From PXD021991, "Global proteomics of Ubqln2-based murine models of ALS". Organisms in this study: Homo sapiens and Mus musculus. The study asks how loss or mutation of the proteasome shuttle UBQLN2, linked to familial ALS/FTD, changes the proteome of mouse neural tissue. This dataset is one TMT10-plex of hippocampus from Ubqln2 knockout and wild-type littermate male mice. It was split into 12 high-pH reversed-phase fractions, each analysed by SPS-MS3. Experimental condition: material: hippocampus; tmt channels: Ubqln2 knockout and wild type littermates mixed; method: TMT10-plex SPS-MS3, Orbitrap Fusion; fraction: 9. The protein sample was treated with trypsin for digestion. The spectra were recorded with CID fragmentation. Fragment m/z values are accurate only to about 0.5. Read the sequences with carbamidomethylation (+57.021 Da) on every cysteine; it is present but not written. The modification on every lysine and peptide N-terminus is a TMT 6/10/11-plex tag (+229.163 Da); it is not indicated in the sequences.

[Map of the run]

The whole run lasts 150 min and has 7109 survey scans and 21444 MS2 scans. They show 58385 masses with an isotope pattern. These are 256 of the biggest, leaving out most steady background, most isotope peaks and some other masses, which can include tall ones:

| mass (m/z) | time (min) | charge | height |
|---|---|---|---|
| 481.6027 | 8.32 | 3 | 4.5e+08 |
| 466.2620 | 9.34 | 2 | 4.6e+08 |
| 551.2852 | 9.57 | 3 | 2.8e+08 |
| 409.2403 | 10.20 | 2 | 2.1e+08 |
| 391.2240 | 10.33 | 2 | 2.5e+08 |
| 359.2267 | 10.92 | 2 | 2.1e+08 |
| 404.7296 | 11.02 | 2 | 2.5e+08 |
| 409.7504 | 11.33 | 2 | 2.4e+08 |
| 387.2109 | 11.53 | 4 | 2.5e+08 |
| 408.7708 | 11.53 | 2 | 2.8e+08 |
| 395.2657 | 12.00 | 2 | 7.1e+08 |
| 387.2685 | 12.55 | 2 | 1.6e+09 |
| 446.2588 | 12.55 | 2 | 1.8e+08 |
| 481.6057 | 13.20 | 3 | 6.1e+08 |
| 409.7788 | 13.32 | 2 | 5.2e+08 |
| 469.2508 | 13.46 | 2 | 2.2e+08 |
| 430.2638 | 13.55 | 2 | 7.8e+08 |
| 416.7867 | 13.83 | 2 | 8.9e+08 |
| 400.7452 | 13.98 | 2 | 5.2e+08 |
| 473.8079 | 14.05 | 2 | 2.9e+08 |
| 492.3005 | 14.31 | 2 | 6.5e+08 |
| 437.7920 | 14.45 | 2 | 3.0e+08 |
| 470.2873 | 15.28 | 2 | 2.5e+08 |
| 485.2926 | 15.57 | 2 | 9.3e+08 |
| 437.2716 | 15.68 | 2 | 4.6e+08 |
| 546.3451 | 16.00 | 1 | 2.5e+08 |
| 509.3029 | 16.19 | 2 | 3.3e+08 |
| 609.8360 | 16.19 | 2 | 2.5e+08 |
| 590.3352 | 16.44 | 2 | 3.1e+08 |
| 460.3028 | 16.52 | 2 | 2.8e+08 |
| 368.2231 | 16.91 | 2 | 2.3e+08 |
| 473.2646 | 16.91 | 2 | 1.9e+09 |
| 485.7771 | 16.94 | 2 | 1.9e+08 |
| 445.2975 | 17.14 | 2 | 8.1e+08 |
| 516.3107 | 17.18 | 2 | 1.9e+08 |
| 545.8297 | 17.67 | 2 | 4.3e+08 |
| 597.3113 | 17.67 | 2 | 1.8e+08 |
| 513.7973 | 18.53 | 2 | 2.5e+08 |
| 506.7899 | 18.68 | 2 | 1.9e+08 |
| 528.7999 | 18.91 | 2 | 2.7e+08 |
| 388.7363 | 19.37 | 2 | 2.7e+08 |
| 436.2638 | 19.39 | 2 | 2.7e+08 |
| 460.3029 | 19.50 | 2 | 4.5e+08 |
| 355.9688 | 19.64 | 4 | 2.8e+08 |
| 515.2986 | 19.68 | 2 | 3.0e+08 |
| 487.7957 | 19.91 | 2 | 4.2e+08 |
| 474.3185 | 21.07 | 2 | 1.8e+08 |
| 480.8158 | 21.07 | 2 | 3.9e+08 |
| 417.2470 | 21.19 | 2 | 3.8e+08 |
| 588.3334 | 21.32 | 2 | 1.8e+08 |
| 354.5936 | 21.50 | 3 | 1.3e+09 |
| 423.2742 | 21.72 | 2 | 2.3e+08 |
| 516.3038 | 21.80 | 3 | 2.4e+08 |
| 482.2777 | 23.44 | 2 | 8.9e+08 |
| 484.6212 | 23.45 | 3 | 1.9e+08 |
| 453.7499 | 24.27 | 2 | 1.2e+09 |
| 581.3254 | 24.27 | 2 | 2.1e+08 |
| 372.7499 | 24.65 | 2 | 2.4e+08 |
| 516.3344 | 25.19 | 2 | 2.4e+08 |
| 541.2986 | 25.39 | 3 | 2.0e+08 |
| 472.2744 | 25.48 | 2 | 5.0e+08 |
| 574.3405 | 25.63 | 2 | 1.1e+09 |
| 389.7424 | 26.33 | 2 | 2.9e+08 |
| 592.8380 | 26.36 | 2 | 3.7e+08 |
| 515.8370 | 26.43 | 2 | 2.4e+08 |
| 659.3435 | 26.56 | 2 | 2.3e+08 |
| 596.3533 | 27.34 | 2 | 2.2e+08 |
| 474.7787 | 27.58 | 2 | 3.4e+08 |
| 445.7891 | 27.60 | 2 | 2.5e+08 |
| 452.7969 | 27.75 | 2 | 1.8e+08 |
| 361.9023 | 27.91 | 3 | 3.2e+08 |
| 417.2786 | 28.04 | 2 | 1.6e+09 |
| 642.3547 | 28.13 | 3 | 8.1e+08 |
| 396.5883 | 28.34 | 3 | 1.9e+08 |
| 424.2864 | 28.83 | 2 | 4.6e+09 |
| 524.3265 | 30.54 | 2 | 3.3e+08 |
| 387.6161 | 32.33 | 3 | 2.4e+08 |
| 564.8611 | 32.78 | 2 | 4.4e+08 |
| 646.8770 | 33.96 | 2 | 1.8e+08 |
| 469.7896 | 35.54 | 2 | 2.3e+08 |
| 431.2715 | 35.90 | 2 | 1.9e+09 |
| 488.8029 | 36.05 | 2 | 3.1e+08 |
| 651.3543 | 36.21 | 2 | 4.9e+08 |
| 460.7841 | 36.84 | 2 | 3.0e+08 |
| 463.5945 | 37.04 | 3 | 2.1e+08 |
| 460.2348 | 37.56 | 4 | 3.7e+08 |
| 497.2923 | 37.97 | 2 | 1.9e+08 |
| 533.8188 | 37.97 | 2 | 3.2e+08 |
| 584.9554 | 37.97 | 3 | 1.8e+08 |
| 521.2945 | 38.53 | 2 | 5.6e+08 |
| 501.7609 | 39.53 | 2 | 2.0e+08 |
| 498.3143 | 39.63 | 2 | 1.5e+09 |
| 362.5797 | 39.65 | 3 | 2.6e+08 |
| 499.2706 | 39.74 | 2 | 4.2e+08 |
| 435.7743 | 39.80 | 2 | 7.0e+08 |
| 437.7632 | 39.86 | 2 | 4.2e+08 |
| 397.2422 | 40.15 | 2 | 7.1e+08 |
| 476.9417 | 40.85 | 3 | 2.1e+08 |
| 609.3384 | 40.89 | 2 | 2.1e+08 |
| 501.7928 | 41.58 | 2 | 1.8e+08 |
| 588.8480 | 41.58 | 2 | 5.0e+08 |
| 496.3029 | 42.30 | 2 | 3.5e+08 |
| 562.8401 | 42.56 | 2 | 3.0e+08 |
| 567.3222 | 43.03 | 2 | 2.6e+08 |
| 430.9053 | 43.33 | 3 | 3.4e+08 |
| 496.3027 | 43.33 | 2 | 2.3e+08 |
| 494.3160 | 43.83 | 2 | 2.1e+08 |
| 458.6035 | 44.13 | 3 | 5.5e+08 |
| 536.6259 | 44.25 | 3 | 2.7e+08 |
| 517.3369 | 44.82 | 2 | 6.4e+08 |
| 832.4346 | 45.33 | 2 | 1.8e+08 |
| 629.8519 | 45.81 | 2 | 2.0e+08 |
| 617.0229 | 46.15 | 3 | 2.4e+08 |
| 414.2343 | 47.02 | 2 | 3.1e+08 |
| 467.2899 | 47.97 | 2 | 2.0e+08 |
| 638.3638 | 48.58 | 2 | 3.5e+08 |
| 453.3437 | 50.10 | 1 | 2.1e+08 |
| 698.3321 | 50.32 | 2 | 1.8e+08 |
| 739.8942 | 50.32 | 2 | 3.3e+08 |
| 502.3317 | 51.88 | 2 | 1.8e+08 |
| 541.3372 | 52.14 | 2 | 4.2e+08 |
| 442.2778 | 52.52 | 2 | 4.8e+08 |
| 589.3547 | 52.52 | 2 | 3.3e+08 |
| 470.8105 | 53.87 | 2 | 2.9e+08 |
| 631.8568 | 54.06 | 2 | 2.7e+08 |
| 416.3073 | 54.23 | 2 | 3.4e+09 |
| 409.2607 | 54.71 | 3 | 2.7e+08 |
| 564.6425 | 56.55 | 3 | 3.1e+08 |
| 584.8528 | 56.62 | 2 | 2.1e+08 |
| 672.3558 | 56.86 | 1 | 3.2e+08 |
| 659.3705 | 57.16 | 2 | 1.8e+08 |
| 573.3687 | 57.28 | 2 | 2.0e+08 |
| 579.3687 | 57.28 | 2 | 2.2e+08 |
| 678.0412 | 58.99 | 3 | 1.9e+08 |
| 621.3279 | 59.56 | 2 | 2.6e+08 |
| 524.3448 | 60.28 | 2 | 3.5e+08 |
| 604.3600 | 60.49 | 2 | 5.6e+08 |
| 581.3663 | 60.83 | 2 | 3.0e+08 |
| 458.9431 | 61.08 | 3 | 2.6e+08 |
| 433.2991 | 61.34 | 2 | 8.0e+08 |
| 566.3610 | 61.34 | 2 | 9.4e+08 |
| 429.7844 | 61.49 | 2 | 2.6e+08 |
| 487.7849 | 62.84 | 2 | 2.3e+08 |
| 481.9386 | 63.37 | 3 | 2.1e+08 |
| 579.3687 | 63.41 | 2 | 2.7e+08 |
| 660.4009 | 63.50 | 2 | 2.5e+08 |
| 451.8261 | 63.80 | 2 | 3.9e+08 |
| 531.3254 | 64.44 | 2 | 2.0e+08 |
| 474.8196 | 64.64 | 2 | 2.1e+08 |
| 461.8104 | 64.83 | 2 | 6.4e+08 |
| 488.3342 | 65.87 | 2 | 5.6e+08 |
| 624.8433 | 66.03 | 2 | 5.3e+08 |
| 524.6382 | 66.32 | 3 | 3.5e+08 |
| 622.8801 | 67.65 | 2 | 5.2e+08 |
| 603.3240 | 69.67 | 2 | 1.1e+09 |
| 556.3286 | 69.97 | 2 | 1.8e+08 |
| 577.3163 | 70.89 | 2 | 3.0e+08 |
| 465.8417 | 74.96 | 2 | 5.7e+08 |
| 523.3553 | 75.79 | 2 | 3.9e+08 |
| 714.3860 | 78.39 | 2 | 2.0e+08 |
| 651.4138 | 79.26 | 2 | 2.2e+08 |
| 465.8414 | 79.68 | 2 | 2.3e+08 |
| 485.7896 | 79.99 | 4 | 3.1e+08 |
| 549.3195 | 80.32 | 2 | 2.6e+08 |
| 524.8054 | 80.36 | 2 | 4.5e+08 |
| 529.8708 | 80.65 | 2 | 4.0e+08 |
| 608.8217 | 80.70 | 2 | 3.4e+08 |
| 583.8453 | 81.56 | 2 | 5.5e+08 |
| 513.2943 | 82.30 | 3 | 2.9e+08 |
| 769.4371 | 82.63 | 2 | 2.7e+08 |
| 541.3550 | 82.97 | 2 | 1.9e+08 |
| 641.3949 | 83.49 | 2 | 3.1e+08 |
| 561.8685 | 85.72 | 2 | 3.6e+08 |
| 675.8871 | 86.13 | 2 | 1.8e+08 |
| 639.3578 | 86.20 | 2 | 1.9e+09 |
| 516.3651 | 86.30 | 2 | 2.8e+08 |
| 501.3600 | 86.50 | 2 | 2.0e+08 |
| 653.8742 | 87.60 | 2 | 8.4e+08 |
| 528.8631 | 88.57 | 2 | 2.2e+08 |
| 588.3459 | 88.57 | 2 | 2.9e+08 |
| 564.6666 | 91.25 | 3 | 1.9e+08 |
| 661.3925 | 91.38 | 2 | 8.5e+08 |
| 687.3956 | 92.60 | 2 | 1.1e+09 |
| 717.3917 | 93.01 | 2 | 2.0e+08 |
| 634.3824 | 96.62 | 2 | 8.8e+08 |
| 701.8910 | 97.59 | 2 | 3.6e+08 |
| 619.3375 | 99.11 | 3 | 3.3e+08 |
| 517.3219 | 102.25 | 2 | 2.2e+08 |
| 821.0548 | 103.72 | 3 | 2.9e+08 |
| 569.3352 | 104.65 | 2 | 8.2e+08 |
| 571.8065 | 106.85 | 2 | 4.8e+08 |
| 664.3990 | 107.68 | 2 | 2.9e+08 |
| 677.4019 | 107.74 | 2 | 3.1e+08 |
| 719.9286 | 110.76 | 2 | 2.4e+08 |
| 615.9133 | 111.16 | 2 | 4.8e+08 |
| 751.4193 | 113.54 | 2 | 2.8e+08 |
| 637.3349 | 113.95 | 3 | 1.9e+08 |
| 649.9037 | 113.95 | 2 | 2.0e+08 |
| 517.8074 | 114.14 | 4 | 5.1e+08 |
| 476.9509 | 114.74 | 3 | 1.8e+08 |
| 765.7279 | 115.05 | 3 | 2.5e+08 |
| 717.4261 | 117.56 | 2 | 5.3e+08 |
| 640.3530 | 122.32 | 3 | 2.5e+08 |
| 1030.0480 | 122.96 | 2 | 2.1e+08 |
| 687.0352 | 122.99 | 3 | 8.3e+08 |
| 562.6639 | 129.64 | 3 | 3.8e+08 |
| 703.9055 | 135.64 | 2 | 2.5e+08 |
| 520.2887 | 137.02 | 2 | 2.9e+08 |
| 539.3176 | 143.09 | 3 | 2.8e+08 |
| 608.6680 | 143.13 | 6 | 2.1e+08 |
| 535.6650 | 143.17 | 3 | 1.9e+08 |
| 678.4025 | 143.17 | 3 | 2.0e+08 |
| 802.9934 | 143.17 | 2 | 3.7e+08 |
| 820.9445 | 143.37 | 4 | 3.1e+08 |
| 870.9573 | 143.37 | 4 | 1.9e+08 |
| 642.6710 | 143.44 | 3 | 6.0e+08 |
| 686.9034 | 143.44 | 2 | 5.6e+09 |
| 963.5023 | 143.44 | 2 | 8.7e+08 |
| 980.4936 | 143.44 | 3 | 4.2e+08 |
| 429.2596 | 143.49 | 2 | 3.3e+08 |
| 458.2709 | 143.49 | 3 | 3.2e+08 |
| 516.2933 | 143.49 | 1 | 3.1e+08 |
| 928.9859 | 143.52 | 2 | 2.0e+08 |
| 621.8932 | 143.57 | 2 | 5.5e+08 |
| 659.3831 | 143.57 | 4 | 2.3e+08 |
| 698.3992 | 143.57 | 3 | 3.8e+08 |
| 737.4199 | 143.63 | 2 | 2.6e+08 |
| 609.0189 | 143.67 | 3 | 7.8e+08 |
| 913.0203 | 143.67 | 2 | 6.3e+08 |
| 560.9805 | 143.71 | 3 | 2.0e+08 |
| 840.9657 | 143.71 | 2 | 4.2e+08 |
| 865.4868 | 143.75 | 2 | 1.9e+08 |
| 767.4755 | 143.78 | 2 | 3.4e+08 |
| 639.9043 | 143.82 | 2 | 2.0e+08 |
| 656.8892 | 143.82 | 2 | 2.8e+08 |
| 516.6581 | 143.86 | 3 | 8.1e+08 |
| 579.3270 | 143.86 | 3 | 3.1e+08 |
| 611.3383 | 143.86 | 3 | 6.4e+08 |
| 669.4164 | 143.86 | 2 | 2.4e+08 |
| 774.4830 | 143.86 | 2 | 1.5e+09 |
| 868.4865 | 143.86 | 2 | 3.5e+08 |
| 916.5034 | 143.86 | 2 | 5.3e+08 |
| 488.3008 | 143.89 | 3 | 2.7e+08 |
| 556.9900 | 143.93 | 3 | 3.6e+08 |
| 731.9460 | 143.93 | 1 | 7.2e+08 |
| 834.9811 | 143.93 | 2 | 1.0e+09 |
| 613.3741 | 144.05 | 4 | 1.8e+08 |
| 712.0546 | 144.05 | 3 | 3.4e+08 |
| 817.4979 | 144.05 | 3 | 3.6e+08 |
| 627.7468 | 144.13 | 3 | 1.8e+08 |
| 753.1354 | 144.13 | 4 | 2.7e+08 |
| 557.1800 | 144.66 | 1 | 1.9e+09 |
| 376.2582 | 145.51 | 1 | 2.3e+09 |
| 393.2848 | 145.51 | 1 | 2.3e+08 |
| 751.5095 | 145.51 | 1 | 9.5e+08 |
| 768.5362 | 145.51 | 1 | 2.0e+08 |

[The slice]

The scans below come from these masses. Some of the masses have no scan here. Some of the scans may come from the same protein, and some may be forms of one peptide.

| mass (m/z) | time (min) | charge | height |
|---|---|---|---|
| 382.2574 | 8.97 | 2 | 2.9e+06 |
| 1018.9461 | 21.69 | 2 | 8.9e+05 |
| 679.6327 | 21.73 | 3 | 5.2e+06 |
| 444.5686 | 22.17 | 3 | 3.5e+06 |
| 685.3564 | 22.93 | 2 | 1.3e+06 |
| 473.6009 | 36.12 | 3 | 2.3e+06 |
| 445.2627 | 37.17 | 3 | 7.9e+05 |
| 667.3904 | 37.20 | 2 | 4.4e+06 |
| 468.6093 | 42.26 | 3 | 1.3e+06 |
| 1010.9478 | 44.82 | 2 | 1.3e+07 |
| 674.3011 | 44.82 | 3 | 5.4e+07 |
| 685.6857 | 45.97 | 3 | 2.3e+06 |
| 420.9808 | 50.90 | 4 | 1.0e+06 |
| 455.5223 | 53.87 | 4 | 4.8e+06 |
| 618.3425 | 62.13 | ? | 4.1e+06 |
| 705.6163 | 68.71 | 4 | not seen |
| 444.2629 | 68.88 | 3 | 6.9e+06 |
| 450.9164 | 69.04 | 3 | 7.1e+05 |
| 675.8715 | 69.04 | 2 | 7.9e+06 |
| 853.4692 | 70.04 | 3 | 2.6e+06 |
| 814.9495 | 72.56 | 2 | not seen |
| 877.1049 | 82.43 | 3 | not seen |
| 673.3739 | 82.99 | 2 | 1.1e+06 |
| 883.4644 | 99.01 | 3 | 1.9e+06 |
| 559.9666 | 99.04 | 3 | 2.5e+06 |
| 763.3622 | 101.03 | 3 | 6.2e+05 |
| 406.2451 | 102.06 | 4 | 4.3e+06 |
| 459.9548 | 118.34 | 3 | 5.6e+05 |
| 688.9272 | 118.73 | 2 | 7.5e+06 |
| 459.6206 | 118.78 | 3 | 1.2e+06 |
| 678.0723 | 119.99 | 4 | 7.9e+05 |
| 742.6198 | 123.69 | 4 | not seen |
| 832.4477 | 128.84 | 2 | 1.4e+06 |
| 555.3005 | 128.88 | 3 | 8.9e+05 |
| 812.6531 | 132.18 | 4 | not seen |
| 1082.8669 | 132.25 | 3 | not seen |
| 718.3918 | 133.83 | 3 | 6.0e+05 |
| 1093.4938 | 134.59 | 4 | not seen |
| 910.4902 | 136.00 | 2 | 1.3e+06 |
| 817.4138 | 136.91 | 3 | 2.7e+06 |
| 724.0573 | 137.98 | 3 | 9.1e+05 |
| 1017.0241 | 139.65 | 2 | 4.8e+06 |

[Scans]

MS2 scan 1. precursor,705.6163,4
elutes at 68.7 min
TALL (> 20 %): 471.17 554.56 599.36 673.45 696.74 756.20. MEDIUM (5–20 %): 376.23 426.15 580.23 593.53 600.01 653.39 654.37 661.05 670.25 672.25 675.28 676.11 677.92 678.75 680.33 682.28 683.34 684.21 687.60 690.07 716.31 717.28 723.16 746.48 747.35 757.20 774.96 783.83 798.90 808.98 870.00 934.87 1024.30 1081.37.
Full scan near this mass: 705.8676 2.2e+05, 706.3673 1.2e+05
Best match: LQPPEDDGPEVARPHNGQVGAPPGR (99%)
Source protein: Protein phosphatase 1 regulatory subunit 16A (Ppp1r16a, Q923M0)
What each peak is: y4 426.15, b2 471.17, y6 554.56, y17^3 580.23, y12^2 or y18-H2O^3 593.53, y18^3 599.36, y7 653.39, y7 isotope 654.37, y13^2 672.25, b18^3 723.16, b19^3 756.20, b20^3 774.96, y23^3 783.83, b21^3 798.90, y17^2 870.00, b15^2 934.87, b7 1024.30, b8 1081.37

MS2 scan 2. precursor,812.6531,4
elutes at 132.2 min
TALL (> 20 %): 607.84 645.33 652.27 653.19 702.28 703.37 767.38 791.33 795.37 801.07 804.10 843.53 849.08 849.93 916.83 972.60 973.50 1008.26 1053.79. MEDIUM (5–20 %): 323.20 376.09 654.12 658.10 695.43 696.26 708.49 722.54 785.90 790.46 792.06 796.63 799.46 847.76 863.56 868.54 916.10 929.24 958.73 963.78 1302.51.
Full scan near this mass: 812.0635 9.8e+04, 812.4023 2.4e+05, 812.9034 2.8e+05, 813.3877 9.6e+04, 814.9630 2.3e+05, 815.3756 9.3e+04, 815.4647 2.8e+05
Best match: DEGGNDQSSLASCPALIPSTDSLGPGDK with an M+1 precursor (50%); alternatively DEGGN[Deamidated]DQSSLASCPALIPSTDSLGPGDK (35%)
Source protein: Protein phosphatase 1 regulatory subunit 37 (Ppp1r37, Q8BKR5)
What each peak is for the first candidate: y4^2 323.20, y1 376.09, y4 645.33, b11^2 or y11^2 652.27, y5 or b5 702.28, y12^2 708.49, y14-H2O^2 791.33, y15^2 849.08, b16^2 916.83, y16^2 929.24, y17^2 972.60, y18^2 1008.26, y11 1302.51

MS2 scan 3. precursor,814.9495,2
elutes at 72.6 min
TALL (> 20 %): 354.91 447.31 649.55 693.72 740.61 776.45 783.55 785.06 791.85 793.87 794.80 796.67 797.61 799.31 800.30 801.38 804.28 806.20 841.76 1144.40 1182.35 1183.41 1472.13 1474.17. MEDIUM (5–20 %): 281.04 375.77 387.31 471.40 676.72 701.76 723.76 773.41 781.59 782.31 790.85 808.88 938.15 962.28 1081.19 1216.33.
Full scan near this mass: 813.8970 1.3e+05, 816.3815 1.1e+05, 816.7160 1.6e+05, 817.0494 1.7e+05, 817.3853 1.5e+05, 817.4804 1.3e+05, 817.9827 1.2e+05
Best match: ALASSSSFSDAK (90%)
Source protein: Nostrin (Nostrin, Q6WKZ7)
What each peak is: y2 447.31, y4 649.55, y5 796.67, y5 isotope 797.61, prec-H2O^2 806.20, y9 1144.40, b10 1182.35, b10 isotope 1183.41

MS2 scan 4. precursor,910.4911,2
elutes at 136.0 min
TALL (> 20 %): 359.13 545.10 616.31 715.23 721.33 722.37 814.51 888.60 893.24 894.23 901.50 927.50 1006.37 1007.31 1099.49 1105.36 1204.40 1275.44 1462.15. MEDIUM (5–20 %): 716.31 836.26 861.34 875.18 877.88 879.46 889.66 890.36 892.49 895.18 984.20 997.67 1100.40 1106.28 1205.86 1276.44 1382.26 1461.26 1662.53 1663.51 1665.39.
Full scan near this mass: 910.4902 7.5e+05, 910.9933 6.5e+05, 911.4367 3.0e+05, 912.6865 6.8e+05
Best match: EWAVVLGDTTVTSGR (99%)
Source protein: SPRY domain-containing protein 4 (Spryd4, Q91WK1)
What each peak is: b1 359.13, b2 545.10, b3 616.31, b4 715.23, b4 isotope 716.31, y7 721.33, y7 isotope 722.37, b5 814.51, y8 836.26, y9-H2O 875.18, y9 893.24, y9 isotope 894.23, prec-H2O^2 901.50, b6 927.50, y10 1006.37, y10 isotope 1007.31, b8 1099.49, b8 isotope 1100.40, y11 1105.36, y11 isotope 1106.28, y12 1204.40, y13 1275.44, y13 isotope 1276.44

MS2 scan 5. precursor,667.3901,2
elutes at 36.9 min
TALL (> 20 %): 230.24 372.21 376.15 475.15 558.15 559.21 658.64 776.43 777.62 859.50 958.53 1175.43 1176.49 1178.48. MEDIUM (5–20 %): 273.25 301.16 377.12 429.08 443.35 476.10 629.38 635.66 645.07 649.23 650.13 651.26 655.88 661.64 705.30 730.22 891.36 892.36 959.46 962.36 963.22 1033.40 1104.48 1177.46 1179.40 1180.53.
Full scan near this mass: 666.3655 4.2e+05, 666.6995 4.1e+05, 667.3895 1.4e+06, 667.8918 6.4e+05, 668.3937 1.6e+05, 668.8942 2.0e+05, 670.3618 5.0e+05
Best match: AAADATEVK (99%)
Source protein: Brain acid soluble protein 1 (Basp1, Q91XV3)
What each peak is: a1 273.25, b1 301.16, b2 372.21, y1 376.15, y1 isotope 377.12, b3 443.35, y2 475.15, y2 isotope 476.10, b4 558.15, b4 isotope 559.21, b5 629.38, prec-H2O^2 658.64, y4 705.30, b6 730.22, y5 776.43, y5 isotope 777.62, b7 859.50, y6 891.36, y6 isotope 892.36, b8 958.53, b8 isotope 959.46, y7 962.36, y8 1033.40

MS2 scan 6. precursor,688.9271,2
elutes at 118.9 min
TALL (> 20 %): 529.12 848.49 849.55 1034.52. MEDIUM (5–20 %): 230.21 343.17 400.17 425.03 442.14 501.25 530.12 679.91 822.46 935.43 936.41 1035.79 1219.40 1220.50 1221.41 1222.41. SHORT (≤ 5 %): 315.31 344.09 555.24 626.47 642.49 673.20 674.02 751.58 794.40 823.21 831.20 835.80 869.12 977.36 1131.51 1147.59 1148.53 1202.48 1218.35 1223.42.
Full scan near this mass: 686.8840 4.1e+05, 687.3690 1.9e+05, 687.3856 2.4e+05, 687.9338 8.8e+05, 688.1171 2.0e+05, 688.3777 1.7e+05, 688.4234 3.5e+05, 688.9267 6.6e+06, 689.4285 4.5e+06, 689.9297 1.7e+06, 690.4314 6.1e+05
Best match: LGEPPVLPVAR (99%)
Source protein: Protein phosphatase 1 regulatory subunit 29 (Elfn2, Q68FM6)
What each peak is: a1 315.31, b1 343.17, b2 400.17, y4 442.14, a3 501.25, b3 529.12, b3 isotope 530.12, y5 555.24, b4 626.47, prec-H2O^2 679.91, y7 751.58, a6 794.40, b6 822.46, y8 848.49, y8 isotope 849.55, b7 935.43, b7 isotope 936.41, y9 977.36, y10 1034.52, b9 1131.51, b10 1202.48

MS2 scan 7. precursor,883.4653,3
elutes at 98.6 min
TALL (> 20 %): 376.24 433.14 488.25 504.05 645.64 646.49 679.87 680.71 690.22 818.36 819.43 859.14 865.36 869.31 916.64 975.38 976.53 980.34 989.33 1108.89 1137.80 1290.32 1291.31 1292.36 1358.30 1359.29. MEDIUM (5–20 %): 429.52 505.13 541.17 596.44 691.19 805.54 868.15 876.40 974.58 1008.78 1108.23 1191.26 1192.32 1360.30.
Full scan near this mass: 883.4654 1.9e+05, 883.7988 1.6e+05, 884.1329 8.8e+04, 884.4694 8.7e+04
Best match: SGASTATAVTDVPSGN[Deamidated]LAGAGEAGK (90%)
Source protein: Coronin-1B (Coro1b, Q9WUM3)
What each peak is: y1 376.24, y2 433.14, b9^2 488.25, y3 504.05, b11^2 596.44, b12^2 645.64, y13^2 679.87, y5 690.22, y5 isotope 691.19, y7 818.36, y7 isotope 819.43, b8 876.40, b9 975.38, b20^2 980.34, y20^2 or b21^2 1008.78, b23^2 1108.89, y23^2 1137.80, b11 1191.26, b11 isotope 1192.32, b12 1290.32

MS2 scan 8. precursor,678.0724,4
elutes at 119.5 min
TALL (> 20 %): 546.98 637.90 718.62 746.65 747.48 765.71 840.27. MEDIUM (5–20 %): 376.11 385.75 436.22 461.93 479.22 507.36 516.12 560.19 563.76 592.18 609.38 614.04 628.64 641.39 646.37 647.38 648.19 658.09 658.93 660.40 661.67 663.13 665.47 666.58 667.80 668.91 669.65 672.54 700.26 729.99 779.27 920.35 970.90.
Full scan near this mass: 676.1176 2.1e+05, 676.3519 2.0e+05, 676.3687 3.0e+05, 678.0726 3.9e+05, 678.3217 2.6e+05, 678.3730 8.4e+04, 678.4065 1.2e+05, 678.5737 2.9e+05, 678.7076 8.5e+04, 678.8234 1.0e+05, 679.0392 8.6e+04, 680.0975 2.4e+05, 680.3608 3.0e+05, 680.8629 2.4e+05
Best match: HGCDATCWGPGPSGCLQTLLHR (90%)
Source protein: Rabankyrin-5 (Ankfy1, Q810B6)
What each peak is: b5^2 385.75, b6^2 436.22, b7^2 516.12, b8^2 609.38, b9^2 637.90, y11^2 641.39, y13^2 718.62, y15^2 840.27, y16^2 920.35

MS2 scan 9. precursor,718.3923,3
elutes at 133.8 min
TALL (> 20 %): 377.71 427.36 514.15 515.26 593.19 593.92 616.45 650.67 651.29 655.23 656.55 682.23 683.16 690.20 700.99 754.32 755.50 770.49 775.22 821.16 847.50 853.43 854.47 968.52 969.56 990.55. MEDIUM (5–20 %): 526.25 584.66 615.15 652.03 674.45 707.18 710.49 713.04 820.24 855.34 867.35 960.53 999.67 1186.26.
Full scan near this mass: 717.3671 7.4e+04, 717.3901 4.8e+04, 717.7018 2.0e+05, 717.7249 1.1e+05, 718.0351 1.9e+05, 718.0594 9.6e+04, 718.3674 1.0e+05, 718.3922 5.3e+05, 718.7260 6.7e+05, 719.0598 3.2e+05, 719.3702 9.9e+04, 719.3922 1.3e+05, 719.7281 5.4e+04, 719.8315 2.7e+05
Best match: VLNVVVDPQGQCTPEIR (99%)
Source protein: Receptor-type tyrosine-protein phosphatase R (Ptprr, Q62132)
What each peak is: b5^2 377.71, b6^2 427.36, y4 514.15, y4 isotope 515.26, y10-NH3^2 or y10-H2O^2 584.66, y10^2 593.19, y5 615.15, y11^2 650.67, b4 655.23, b11^2 690.20, b5 754.32, y6 775.22, b13^2 820.24, y15-H2O^2 847.50, b6 853.43, b6 isotope 854.47, b7 968.52

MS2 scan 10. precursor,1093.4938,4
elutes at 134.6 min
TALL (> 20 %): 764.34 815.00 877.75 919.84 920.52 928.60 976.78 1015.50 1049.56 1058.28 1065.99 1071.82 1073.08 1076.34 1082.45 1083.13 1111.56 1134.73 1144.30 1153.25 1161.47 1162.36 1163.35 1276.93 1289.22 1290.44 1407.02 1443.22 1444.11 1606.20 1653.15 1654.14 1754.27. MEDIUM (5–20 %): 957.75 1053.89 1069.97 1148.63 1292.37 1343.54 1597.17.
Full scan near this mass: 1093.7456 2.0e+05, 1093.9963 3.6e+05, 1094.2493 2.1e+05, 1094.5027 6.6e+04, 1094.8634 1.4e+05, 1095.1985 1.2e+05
Best match: YNQESYGSSGGYSQQANLGPTSDEFGQQPSGPTSFNNQI (60%)
Source protein: Synaptoporin (Synpr, Q8BGN8), if the peptide is right
What each peak is: b4 764.34, y8 920.52, y11 1161.47, b28^2 1606.20

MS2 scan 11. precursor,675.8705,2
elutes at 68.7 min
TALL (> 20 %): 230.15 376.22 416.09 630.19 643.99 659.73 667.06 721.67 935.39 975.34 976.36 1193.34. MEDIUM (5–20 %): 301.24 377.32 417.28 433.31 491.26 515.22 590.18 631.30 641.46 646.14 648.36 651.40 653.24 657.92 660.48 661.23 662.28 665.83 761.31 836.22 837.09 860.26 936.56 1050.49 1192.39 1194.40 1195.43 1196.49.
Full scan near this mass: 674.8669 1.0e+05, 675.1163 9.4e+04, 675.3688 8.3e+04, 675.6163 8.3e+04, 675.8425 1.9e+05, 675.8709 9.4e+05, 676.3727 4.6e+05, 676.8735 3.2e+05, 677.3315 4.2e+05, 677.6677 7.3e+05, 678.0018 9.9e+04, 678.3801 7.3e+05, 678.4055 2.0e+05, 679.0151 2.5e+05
Best match: ADVDMVDK (99%)
Source protein: Rabankyrin-5 (Ankfy1, Q810B6)
What each peak is: b1 301.24, y1 376.22, y1 isotope 377.32, b2 416.09, b2 isotope 417.28, y2 491.26, b3 515.22, y3 590.18, b4 630.19, b4 isotope 631.30, prec-H2O^2 667.06, b5 761.31, y5 836.22, y5 isotope 837.09, b6 860.26, y6 935.39, y6 isotope 936.56, b7 975.34, b7 isotope 976.36, y7 1050.49

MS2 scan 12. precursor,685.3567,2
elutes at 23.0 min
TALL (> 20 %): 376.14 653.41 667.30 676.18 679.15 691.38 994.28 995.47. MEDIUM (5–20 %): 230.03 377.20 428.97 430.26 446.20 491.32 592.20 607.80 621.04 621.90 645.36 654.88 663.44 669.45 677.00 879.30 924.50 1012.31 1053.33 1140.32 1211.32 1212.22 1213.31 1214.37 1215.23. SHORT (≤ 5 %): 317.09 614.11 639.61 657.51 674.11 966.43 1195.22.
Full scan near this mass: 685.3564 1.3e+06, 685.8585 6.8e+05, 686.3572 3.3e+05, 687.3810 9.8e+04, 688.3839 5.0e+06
Best match: SSCDVTDK (99%)
Source protein: Interferon alpha/beta receptor 2 (Ifnar2, O35664)
What each peak is: b1 317.09, y1 or a2 376.14, y2 491.32, y3 592.20, prec-H2O^2 676.18, b4 679.15, y4 691.38, b6 879.30, y6 966.43, b7 994.28, b7 isotope 995.47, y7 1053.33

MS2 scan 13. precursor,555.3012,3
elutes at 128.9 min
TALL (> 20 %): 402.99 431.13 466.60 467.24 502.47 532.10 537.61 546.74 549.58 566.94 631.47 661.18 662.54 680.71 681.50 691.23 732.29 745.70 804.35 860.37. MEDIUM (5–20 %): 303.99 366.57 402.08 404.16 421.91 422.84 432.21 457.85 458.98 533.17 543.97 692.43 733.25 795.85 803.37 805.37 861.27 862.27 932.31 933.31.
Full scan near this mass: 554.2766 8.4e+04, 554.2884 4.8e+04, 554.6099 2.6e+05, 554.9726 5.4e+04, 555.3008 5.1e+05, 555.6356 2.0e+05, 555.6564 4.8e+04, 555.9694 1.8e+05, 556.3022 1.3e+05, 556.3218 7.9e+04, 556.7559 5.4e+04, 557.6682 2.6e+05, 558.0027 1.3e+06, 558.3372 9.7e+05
Best match: ISFNLGAAEEVER (99%)
Source protein: Phosphatase and actin regulator 1 (Phactr1, Q2M3X8)
What each peak is: y2 303.99, y6^2 366.57, y3 402.99, y3 isotope 404.16, b6^2 or y8^2 431.13, b7-H2O^2 457.85, b7^2 466.60, b8^2 502.47, y4 532.10, y4 isotope 533.17, b9^2 566.94, b10^2 631.47, y5 661.18, b11^2 680.71, b4 691.23, y6 732.29, y6 isotope 733.25, b12^2 745.70, y7 803.37, b5 804.35, b5 isotope 805.37, y8 860.37, b7 932.31, b7 isotope 933.31

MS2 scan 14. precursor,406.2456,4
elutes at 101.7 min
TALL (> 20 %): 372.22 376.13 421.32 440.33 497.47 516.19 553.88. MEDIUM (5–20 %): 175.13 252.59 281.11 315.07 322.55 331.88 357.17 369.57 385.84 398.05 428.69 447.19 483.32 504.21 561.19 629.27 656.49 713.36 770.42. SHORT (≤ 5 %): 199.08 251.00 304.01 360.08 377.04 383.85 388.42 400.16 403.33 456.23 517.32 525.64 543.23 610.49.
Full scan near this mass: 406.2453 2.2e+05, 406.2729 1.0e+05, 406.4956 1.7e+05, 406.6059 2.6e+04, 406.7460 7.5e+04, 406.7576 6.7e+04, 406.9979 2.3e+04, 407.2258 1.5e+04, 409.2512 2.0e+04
Best match: RIEDIHLLVER (50%); alternatively RIEDLHLLVER (50%)
Source protein: Autotaxin (Enpp2, Q9R1E6)
What each peak is for the first candidate: y1 175.13, y2 304.01, b6^3 331.88, b4^2 372.22, y6^2 383.85, y3 403.33, b5^2 428.69, y7^2 or b9^3 440.33, b10^3 483.32, b6^2 497.47, y4 516.19, y4 isotope 517.32, b7^2 553.88, y5 629.27

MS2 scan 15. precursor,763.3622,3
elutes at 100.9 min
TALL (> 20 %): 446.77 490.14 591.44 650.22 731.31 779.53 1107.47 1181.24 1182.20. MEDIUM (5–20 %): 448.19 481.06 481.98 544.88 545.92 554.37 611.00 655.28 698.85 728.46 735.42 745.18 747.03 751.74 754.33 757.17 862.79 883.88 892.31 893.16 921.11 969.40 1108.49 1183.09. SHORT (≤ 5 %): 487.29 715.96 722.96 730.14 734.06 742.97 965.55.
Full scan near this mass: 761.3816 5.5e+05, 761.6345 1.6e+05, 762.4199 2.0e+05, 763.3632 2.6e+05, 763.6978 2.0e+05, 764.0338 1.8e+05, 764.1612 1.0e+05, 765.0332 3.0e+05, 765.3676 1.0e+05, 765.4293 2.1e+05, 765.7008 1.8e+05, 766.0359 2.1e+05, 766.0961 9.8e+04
Best match: TGVYELSQPDDDQYCLR (99%)
Source protein: Striated muscle-specific serine/threonine-protein kinase (Speg, Q62407)
What each peak is: b6^2 446.77, y3 448.19, b3 487.29, b7^2 490.14, b8^2 554.37, y9^2 591.44, y4 611.00, b4 650.22, y10^2 655.28, y11^2 698.85, b5 779.53, b6 892.31, b14^2 921.11, y7 969.40, b8 1107.47, b8 isotope 1108.49, y9 1181.24, y9 isotope 1182.20

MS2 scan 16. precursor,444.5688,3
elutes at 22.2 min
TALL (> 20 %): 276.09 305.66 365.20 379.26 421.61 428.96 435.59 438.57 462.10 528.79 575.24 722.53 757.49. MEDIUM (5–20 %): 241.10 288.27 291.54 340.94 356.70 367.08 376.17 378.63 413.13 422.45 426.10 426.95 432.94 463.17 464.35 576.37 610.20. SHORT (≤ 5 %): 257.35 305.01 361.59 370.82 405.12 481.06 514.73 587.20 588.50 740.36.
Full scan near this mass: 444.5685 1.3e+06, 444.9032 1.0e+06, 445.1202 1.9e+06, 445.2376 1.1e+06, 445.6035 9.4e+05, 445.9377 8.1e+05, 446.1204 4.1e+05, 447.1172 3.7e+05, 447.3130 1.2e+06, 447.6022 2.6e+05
Best match: HNEFIGETR (99%)
Source protein: Rabphilin-3A (Rph3a, P47708) (or a close relative)
What each peak is: b2^2 241.10, y2 276.09, y5^2 288.27, b3^2 305.66, y6^2 361.59, b1 367.08, b4^2 379.26, y3 405.12, y7^2 426.10, b5^2 435.59, prec-H2O^3 438.57, y4 462.10, b2 481.06, b7^2 528.79, y5 575.24, y5 isotope 576.37, b3 610.20, y6 722.53, b4 757.49

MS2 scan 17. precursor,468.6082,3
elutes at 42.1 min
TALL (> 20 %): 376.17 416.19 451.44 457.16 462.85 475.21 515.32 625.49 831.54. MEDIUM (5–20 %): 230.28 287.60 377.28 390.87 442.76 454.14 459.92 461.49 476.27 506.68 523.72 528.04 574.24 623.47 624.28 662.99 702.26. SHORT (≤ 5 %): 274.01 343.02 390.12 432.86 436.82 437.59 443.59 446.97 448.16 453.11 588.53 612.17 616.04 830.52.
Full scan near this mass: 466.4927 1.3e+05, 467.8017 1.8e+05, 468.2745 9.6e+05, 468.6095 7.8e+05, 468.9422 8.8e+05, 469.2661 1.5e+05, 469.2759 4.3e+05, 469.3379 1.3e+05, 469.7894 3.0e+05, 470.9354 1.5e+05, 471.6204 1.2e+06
Best match: TGSLIEPTISR with an M+1 precursor (50%)
Source protein: Liprin-alpha-2 (Ppfia2, Q8BSS9), if the peptide is right
What each peak is: b6^2 416.19, b3-H2O 457.16, b3 475.21, y6 702.26, b6 830.52

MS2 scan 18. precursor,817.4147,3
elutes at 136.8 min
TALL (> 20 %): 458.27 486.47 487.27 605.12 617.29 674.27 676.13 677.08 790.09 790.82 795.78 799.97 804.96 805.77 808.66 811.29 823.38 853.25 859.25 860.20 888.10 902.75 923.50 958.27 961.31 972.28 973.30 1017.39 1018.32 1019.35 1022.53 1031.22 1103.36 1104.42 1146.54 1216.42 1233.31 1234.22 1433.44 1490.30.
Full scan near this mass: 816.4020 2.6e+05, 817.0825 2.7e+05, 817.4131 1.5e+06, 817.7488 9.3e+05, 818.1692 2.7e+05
Best match: LDETGNLMISEGHFASETIR with an M+1 precursor (90%)
Source protein: Spectrin alpha chain, non-erythrocytic 1 (Sptan1, P16546)
What each peak is: b2 458.27, y5 605.12, y11^2 617.29, y12^2 674.27, y6 676.13, y6 isotope 677.08, y14^2 795.78, prec-H2O^3 811.29, y7 823.38, y15^2 853.25, b6 859.25, b7 972.28, y9 1017.39, y9 isotope 1018.32, b17-NH3^2 1022.53, b17^2 1031.22, b8 1103.36, b8 isotope 1104.42, y10 1146.54, b9 1216.42, y11 1233.31

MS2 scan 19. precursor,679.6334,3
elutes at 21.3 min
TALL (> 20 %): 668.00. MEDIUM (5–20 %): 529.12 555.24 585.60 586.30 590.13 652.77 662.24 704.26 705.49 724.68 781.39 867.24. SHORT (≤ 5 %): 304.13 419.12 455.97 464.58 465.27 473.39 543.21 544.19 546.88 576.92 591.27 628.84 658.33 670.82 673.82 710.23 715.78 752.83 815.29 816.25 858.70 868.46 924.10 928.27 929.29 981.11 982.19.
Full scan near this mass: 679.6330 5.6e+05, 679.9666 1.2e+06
Best match: TYTDAM[Oxidation]QNYNGNDER (99%)
Source protein: Tetraspanin-7 (Tspan7, Q62283)
What each peak is: y2 304.13, y3 419.12, y9^2 555.24, b8^2 585.60, y5 590.13, y5 isotope 591.27, y10^2 628.84, y6 704.26, b4 710.23, b11^2 752.83, b5 781.39, b6 928.27

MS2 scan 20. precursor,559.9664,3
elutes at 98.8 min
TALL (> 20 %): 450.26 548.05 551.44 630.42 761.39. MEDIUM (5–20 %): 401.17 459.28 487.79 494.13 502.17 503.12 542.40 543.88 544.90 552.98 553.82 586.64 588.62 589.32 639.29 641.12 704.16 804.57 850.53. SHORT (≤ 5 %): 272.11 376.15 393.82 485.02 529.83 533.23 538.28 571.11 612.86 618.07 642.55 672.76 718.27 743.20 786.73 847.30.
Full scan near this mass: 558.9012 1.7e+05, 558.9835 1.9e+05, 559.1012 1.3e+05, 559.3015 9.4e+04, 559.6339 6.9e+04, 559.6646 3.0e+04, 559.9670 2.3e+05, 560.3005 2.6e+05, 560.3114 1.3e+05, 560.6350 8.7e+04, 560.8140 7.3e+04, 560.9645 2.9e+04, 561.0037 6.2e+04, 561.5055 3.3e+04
Best match: LSSLSSLGDSTPER (99%)
Source protein: Rho guanine nucleotide exchange factor 11 (Arhgef11, Q68FM7)
What each peak is: y3 401.17, b7-H2O^2 450.26, b7^2 459.28, b8^2 487.79, y4 502.17, y5 589.32, b4 630.42, b11^2 639.29, y6 704.16, y7 761.39, b6 804.57

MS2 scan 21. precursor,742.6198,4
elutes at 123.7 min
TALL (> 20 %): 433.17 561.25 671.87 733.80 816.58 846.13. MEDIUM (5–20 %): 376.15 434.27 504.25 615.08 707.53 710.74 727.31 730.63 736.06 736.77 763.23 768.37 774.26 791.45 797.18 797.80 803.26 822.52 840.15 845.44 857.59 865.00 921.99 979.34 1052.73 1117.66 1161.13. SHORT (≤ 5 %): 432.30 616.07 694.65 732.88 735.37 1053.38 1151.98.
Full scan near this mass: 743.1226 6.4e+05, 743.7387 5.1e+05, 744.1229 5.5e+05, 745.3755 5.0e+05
Best match: no confident match

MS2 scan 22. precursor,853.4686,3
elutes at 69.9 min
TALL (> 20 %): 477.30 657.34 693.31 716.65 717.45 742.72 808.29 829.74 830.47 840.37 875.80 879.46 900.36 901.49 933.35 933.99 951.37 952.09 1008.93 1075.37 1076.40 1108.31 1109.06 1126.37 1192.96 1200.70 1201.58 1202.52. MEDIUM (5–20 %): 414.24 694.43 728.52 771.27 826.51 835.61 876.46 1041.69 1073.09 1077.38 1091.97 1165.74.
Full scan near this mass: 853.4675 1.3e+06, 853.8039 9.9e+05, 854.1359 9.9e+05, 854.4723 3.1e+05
Best match: IAQDNEPEKPVADSETK (99%)
Source protein: Excitatory amino acid transporter 1 (Slc1a3, P56564)
What each peak is: b2 414.24, y2 477.30, b4 657.34, y4 693.31, y4 isotope 694.43, y9^2 716.65, b9^2 742.72, b5 771.27, y5 808.29, y11^2 829.74, b11^2 840.37, b12^2 875.80, y6 879.46, b6 900.36, b6 isotope 901.49, b13^2 933.35, y13^2 951.37, y14^2 1008.93, b15^2 1041.69, y15^2 1073.09, y8 1075.37, y8 isotope 1076.40, b16^2 1091.97, y16^2 1108.31, b8 1126.37

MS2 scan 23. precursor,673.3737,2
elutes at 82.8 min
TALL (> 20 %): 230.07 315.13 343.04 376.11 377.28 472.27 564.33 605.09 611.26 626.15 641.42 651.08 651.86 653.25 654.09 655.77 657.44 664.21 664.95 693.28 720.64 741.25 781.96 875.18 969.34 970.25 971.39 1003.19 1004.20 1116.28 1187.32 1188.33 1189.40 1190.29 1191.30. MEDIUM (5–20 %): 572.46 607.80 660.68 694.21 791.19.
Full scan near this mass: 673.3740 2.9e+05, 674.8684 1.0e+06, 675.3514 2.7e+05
Best match: FFEETSK (85%)
Source protein: Protein Shroom2 (Shroom2, A2ALU4)
What each peak is: y1 376.11, y3 564.33, b3 653.25, prec-H2O^2 664.21, y4 693.28, y4 isotope 694.21, y6 969.34, b6 970.25, b6 isotope 971.39

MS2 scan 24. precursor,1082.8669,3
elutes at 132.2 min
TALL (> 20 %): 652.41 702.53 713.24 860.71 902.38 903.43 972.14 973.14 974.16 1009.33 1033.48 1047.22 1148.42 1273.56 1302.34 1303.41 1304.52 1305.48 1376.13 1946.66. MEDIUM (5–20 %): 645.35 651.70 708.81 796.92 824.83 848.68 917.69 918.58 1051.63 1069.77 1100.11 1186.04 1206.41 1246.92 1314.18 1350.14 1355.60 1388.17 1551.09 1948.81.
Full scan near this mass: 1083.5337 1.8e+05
Best match: DEGGNDQSSLASCPALIPSTDSLGPGDK (90%)
Source protein: Protein phosphatase 1 regulatory subunit 37 (Ppp1r37, Q8BKR5)
What each peak is: y4 645.35, y5 702.53, b14^2 824.83, y7 902.38, b17^2 973.14, y23^2 or b23^2 1273.56, b11 1303.41, b11 isotope 1304.52

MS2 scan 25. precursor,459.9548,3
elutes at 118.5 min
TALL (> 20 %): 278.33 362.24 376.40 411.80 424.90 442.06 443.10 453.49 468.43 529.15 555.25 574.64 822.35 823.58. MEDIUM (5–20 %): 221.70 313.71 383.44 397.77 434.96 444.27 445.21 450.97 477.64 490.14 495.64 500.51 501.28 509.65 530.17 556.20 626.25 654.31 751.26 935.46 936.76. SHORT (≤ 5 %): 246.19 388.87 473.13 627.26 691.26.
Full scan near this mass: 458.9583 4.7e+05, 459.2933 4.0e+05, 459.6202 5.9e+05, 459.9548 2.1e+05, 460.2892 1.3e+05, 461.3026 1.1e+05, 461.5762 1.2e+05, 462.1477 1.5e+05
Best match: LGEPPVLPVAR with an M+1 precursor (99%)
Source protein: Protein phosphatase 1 regulatory subunit 29 (Elfn2, Q68FM6)
What each peak is: y4^2 221.70, y2 246.19, y5^2 278.33, b4^2 313.71, b5^2 362.24, y7^2 376.40, b6^2 411.80, y8^2 424.90, y4 442.06, y4 isotope 443.10, prec-H2O^3 453.49, b7^2 468.43, a3 501.28, b3 529.15, b3 isotope 530.17, y5 555.25, y5 isotope 556.20, b4 626.25, b4 isotope 627.26, y6 654.31, y7 751.26, b6 822.35, b7 935.46

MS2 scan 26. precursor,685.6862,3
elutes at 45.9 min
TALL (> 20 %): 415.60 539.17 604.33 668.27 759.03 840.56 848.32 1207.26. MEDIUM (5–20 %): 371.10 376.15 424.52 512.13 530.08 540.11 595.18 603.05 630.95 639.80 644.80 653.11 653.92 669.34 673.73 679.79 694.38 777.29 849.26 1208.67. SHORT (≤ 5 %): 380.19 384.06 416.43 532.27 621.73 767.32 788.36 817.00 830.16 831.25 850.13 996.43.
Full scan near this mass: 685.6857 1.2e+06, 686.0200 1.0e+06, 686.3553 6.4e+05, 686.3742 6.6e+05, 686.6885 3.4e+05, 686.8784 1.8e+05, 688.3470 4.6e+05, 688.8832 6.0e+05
Best match: SSGAASSAPGGGDGVEYK (99%)
Source protein: RNA-binding protein 15 (Rbm15, Q0VBL3)
What each peak is: y1 376.15, y4^2 384.06, b11^2 530.08, b4 532.27, y2 539.17, y10-H2O^2 595.18, y10^2 604.33, y11^2 639.80, b14^2 644.80, y3 668.27, y3 isotope 669.34, prec-H2O^3 679.79, b15^2 694.38, b16^2 759.03, y4 767.32, b7 777.29, b17^2 840.56, b8 848.32, b8 isotope 849.26, y7 996.43

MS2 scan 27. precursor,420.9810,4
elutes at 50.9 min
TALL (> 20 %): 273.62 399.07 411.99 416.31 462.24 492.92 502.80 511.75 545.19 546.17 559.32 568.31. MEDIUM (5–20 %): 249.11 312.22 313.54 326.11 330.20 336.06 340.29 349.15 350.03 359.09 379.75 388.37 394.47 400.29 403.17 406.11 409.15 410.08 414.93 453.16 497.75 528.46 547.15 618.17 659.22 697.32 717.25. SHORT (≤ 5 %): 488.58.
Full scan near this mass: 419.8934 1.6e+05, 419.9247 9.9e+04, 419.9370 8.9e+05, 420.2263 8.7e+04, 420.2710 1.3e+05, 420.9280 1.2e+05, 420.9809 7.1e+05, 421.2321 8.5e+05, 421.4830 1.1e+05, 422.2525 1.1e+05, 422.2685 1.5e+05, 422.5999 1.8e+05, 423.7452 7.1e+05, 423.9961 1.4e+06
Best match: ASHTAPQ[Deamidated]VLFSHR (95%)
Source protein: Actin-related protein 2/3 complex subunit 2 (Arpc2, Q9CVB6)
What each peak is: y4^2 273.62, y2 312.22, b4^2 313.54, y5^2 330.20, b5^2 349.15, y6^2 379.75, y3 399.07, b7-H2O^2 453.16, b7^2 462.24, y8^2 492.92, b8-H2O^2 or b12^3 502.80, b8^2 511.75, y9^2 528.46, y4 546.17, y4 isotope 547.15, b9-H2O^2 559.32, b9^2 568.31, y5 659.22, b5 697.32

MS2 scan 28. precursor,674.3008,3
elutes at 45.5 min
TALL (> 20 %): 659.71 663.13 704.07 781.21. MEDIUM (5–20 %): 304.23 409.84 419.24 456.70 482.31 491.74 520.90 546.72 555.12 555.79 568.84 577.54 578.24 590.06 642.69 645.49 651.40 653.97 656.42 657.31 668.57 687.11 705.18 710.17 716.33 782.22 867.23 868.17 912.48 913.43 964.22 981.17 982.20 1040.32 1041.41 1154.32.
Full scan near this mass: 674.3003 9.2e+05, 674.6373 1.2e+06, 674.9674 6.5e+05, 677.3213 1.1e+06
Compared with scan 19, the neutral mass is about 16.00 Da lighter. The peaks in common include scan 19's b4, b5, y2, y3, y5, y6 and y9^2. Shifted by that mass, divided by the ion's charge: that scan's b6 to 912.48, b8^2 to 577.54.
Best match: TYTDAMQNYNGNDER (99%)
Source protein: Tetraspanin-7 (Tspan7, Q62283)
What each peak is: y2 304.23, y3 419.24, b6^2 456.70, b7^2 520.90, y9-NH3^2 or y9-H2O^2 546.72, y9^2 555.12, b8-H2O^2 568.84, b8^2 577.54, y5 590.06, y11^2 656.42, b9^2 659.71, prec-H2O^3 668.57, y6-NH3 687.11, y6 704.07, b4 710.17, b10^2 716.33, b5 781.21, b5 isotope 782.22, y7 867.23, y7 isotope 868.17, b6 912.48, b6 isotope 913.43, y8-NH3 964.22, y8 981.17, b7 1040.32, b7 isotope 1041.41, b8 1154.32

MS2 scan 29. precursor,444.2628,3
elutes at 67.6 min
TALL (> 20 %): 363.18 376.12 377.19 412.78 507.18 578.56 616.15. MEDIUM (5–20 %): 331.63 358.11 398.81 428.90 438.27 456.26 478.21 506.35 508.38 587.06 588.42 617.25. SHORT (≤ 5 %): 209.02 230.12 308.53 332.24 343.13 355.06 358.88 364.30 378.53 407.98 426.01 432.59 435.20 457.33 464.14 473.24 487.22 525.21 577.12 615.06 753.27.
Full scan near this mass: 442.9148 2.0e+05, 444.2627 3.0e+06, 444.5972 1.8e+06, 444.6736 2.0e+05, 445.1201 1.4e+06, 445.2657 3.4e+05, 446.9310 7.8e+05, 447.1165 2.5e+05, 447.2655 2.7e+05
Best match: LLCHAMK (99%)
Source protein: Neurobeachin (Nbea, Q9EPN1)
What each peak is: y4^2 or y1-H2O 358.11, y1 376.12, b4^2 377.19, b5^2 412.78, b2 456.26, b2 isotope 457.33, b6^2 478.21, y2 507.18, y2 isotope 508.38, b3 616.15, b3 isotope 617.25, b4 753.27

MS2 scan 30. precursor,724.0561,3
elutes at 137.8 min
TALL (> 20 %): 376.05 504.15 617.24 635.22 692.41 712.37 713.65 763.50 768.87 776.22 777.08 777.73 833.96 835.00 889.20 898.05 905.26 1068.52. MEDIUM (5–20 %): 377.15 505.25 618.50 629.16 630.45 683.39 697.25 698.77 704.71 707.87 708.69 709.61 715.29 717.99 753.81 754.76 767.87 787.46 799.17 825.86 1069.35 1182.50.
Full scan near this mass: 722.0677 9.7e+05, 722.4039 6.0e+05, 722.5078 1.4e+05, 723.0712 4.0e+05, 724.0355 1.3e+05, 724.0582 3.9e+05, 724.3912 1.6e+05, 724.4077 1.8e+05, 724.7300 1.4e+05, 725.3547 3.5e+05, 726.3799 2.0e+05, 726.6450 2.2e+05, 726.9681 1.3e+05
Best match: GNDIFEYNSNGLLQK (99%)
Source protein: Teneurin-1 (Tenm1, Q9WTS4)
What each peak is: y1 376.05, y1 isotope 377.15, y2 504.15, y2 isotope 505.25, y3 617.24, b4 629.16, b9^2 635.22, b10-H2O^2 683.39, b10^2 692.41, y4-H2O 712.37, prec-H2O^3 717.99, b5 776.22, b12^2 777.73, y5 787.46, b13^2 833.96, b14^2 898.05, b6 905.26, b8 1182.50

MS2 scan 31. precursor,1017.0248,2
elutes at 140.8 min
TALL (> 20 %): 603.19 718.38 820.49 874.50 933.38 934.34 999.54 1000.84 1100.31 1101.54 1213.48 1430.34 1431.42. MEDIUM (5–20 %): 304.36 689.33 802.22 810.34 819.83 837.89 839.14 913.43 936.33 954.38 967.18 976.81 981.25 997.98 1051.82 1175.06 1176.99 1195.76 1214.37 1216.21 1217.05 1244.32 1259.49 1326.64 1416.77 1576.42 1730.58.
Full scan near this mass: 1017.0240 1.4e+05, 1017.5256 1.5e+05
Best match: none found

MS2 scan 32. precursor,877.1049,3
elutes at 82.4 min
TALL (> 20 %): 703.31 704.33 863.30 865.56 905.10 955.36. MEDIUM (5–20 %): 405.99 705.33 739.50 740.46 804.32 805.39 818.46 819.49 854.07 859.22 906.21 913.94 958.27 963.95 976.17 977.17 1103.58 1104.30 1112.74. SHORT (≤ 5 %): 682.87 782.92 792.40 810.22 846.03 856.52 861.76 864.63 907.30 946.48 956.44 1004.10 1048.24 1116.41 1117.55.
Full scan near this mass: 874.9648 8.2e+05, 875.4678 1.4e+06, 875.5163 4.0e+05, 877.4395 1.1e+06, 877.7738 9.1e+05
Best match: AESTSSISSTN[Deamidated]SLSAATTPTVGSSR (70%)
Source protein: SH3-containing GRB2-like protein 3-interacting protein 1 (Sgip1, Q8VD37), if the peptide is right
What each peak is: y4 405.99, b12-H2O^2 682.87, y7 703.31, b13-H2O^2 739.50, b14-H2O^2 782.92, y8 804.32, y17-H2O^2 810.22, b15-H2O^2 818.46, y18^2 or b16^2 863.30, y9 or b7 905.10, b17^2 913.94, b18-H2O^2 or b18-NH3^2 955.36, y10-H2O 958.27, b18^2 963.95, y10 976.17, b21-H2O^2 1103.58, y12-H2O 1116.41

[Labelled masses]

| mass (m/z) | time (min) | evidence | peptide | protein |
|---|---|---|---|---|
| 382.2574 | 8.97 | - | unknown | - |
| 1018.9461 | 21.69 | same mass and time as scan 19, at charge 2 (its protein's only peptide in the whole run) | TYTDAM[Oxidation]QNYNGNDER | Tspan7 (rests on one peptide) |
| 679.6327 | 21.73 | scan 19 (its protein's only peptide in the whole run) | TYTDAM[Oxidation]QNYNGNDER | Tspan7 (rests on one peptide) |
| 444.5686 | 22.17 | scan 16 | HNEFIGETR | Rph3a (or a close relative) |
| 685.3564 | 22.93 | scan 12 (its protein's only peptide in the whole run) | SSCDVTDK | Ifnar2 (rests on one peptide) |
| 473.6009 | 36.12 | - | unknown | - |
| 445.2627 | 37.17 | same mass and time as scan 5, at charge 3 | AAADATEVK | Basp1 |
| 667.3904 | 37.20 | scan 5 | AAADATEVK | Basp1 |
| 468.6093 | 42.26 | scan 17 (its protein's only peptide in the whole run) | TGSLIEPTISR with an M+1 precursor (uncertain) | Ppfia2, if the peptide is right (rests on one peptide) |
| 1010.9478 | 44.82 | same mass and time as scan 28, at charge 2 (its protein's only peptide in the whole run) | TYTDAMQNYNGNDER | Tspan7 (rests on one peptide) |
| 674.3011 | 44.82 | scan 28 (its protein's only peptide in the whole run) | TYTDAMQNYNGNDER | Tspan7 (rests on one peptide) |
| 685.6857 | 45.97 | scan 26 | SSGAASSAPGGGDGVEYK | Rbm15 |
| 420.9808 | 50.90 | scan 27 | ASHTAPQ[Deamidated]VLFSHR | Arpc2 |
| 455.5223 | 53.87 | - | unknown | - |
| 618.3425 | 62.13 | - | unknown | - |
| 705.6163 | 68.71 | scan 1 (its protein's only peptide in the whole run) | LQPPEDDGPEVARPHNGQVGAPPGR | Ppp1r16a (rests on one peptide) |
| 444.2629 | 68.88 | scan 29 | LLCHAMK | Nbea |
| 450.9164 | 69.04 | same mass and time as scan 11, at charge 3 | ADVDMVDK | Ankfy1 |
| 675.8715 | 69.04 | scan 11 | ADVDMVDK | Ankfy1 |
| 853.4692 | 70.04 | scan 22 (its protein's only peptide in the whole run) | IAQDNEPEKPVADSETK | Slc1a3 (rests on one peptide) |
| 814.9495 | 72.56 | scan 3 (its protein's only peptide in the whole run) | ALASSSSFSDAK | Nostrin (rests on one peptide) |
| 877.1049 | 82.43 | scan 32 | AESTSSISSTN[Deamidated]SLSAATTPTVGSSR (uncertain) | Sgip1, if the peptide is right |
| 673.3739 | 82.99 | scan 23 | FFEETSK | Shroom2 |
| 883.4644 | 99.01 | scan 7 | SGASTATAVTDVPSGN[Deamidated]LAGAGEAGK | Coro1b |
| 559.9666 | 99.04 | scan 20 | LSSLSSLGDSTPER | Arhgef11 |
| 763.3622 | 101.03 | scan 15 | TGVYELSQPDDDQYCLR | Speg |
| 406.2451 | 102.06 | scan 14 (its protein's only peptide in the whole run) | RIEDIHLLVER (I or L uncertain) | Enpp2 (rests on one peptide) |
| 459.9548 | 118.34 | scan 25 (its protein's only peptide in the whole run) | LGEPPVLPVAR with an M+1 precursor | Elfn2 (rests on one peptide) |
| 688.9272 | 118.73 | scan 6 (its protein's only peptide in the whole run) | LGEPPVLPVAR | Elfn2 (rests on one peptide) |
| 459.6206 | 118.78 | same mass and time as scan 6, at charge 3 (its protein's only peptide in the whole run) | LGEPPVLPVAR | Elfn2 (rests on one peptide) |
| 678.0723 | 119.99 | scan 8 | HGCDATCWGPGPSGCLQTLLHR | Ankfy1 |
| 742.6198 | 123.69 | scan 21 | unknown | - |
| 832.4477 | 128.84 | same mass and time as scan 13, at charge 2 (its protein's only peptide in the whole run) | ISFNLGAAEEVER | Phactr1 (rests on one peptide) |
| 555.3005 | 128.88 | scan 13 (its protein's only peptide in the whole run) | ISFNLGAAEEVER | Phactr1 (rests on one peptide) |
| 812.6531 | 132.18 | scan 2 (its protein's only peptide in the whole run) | DEGGNDQSSLASCPALIPSTDSLGPGDK with an M+1 precursor (uncertain) | Ppp1r37 (rests on one peptide) |
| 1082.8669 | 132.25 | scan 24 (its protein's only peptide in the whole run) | DEGGNDQSSLASCPALIPSTDSLGPGDK | Ppp1r37 (rests on one peptide) |
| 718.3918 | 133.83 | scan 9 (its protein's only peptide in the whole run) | VLNVVVDPQGQCTPEIR | Ptprr (rests on one peptide) |
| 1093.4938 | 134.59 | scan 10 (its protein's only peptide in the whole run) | YNQESYGSSGGYSQQANLGPTSDEFGQQPSGPTSFNNQI (uncertain) | Synpr, if the peptide is right (rests on one peptide) |
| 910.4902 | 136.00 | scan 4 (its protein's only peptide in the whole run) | EWAVVLGDTTVTSGR | Spryd4 (rests on one peptide) |
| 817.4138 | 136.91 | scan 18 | LDETGNLMISEGHFASETIR with an M+1 precursor | Sptan1 |
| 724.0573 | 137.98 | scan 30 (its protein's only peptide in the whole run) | GNDIFEYNSNGLLQK | Tenm1 (rests on one peptide) |
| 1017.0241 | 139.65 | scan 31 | unknown | - |

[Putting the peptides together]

- Scans 8 and 11: 2 peptides of Rabankyrin-5 (Ankfy1, Q810B6). These scans cover residues 280-287 and 710-731 of its 1169 residues.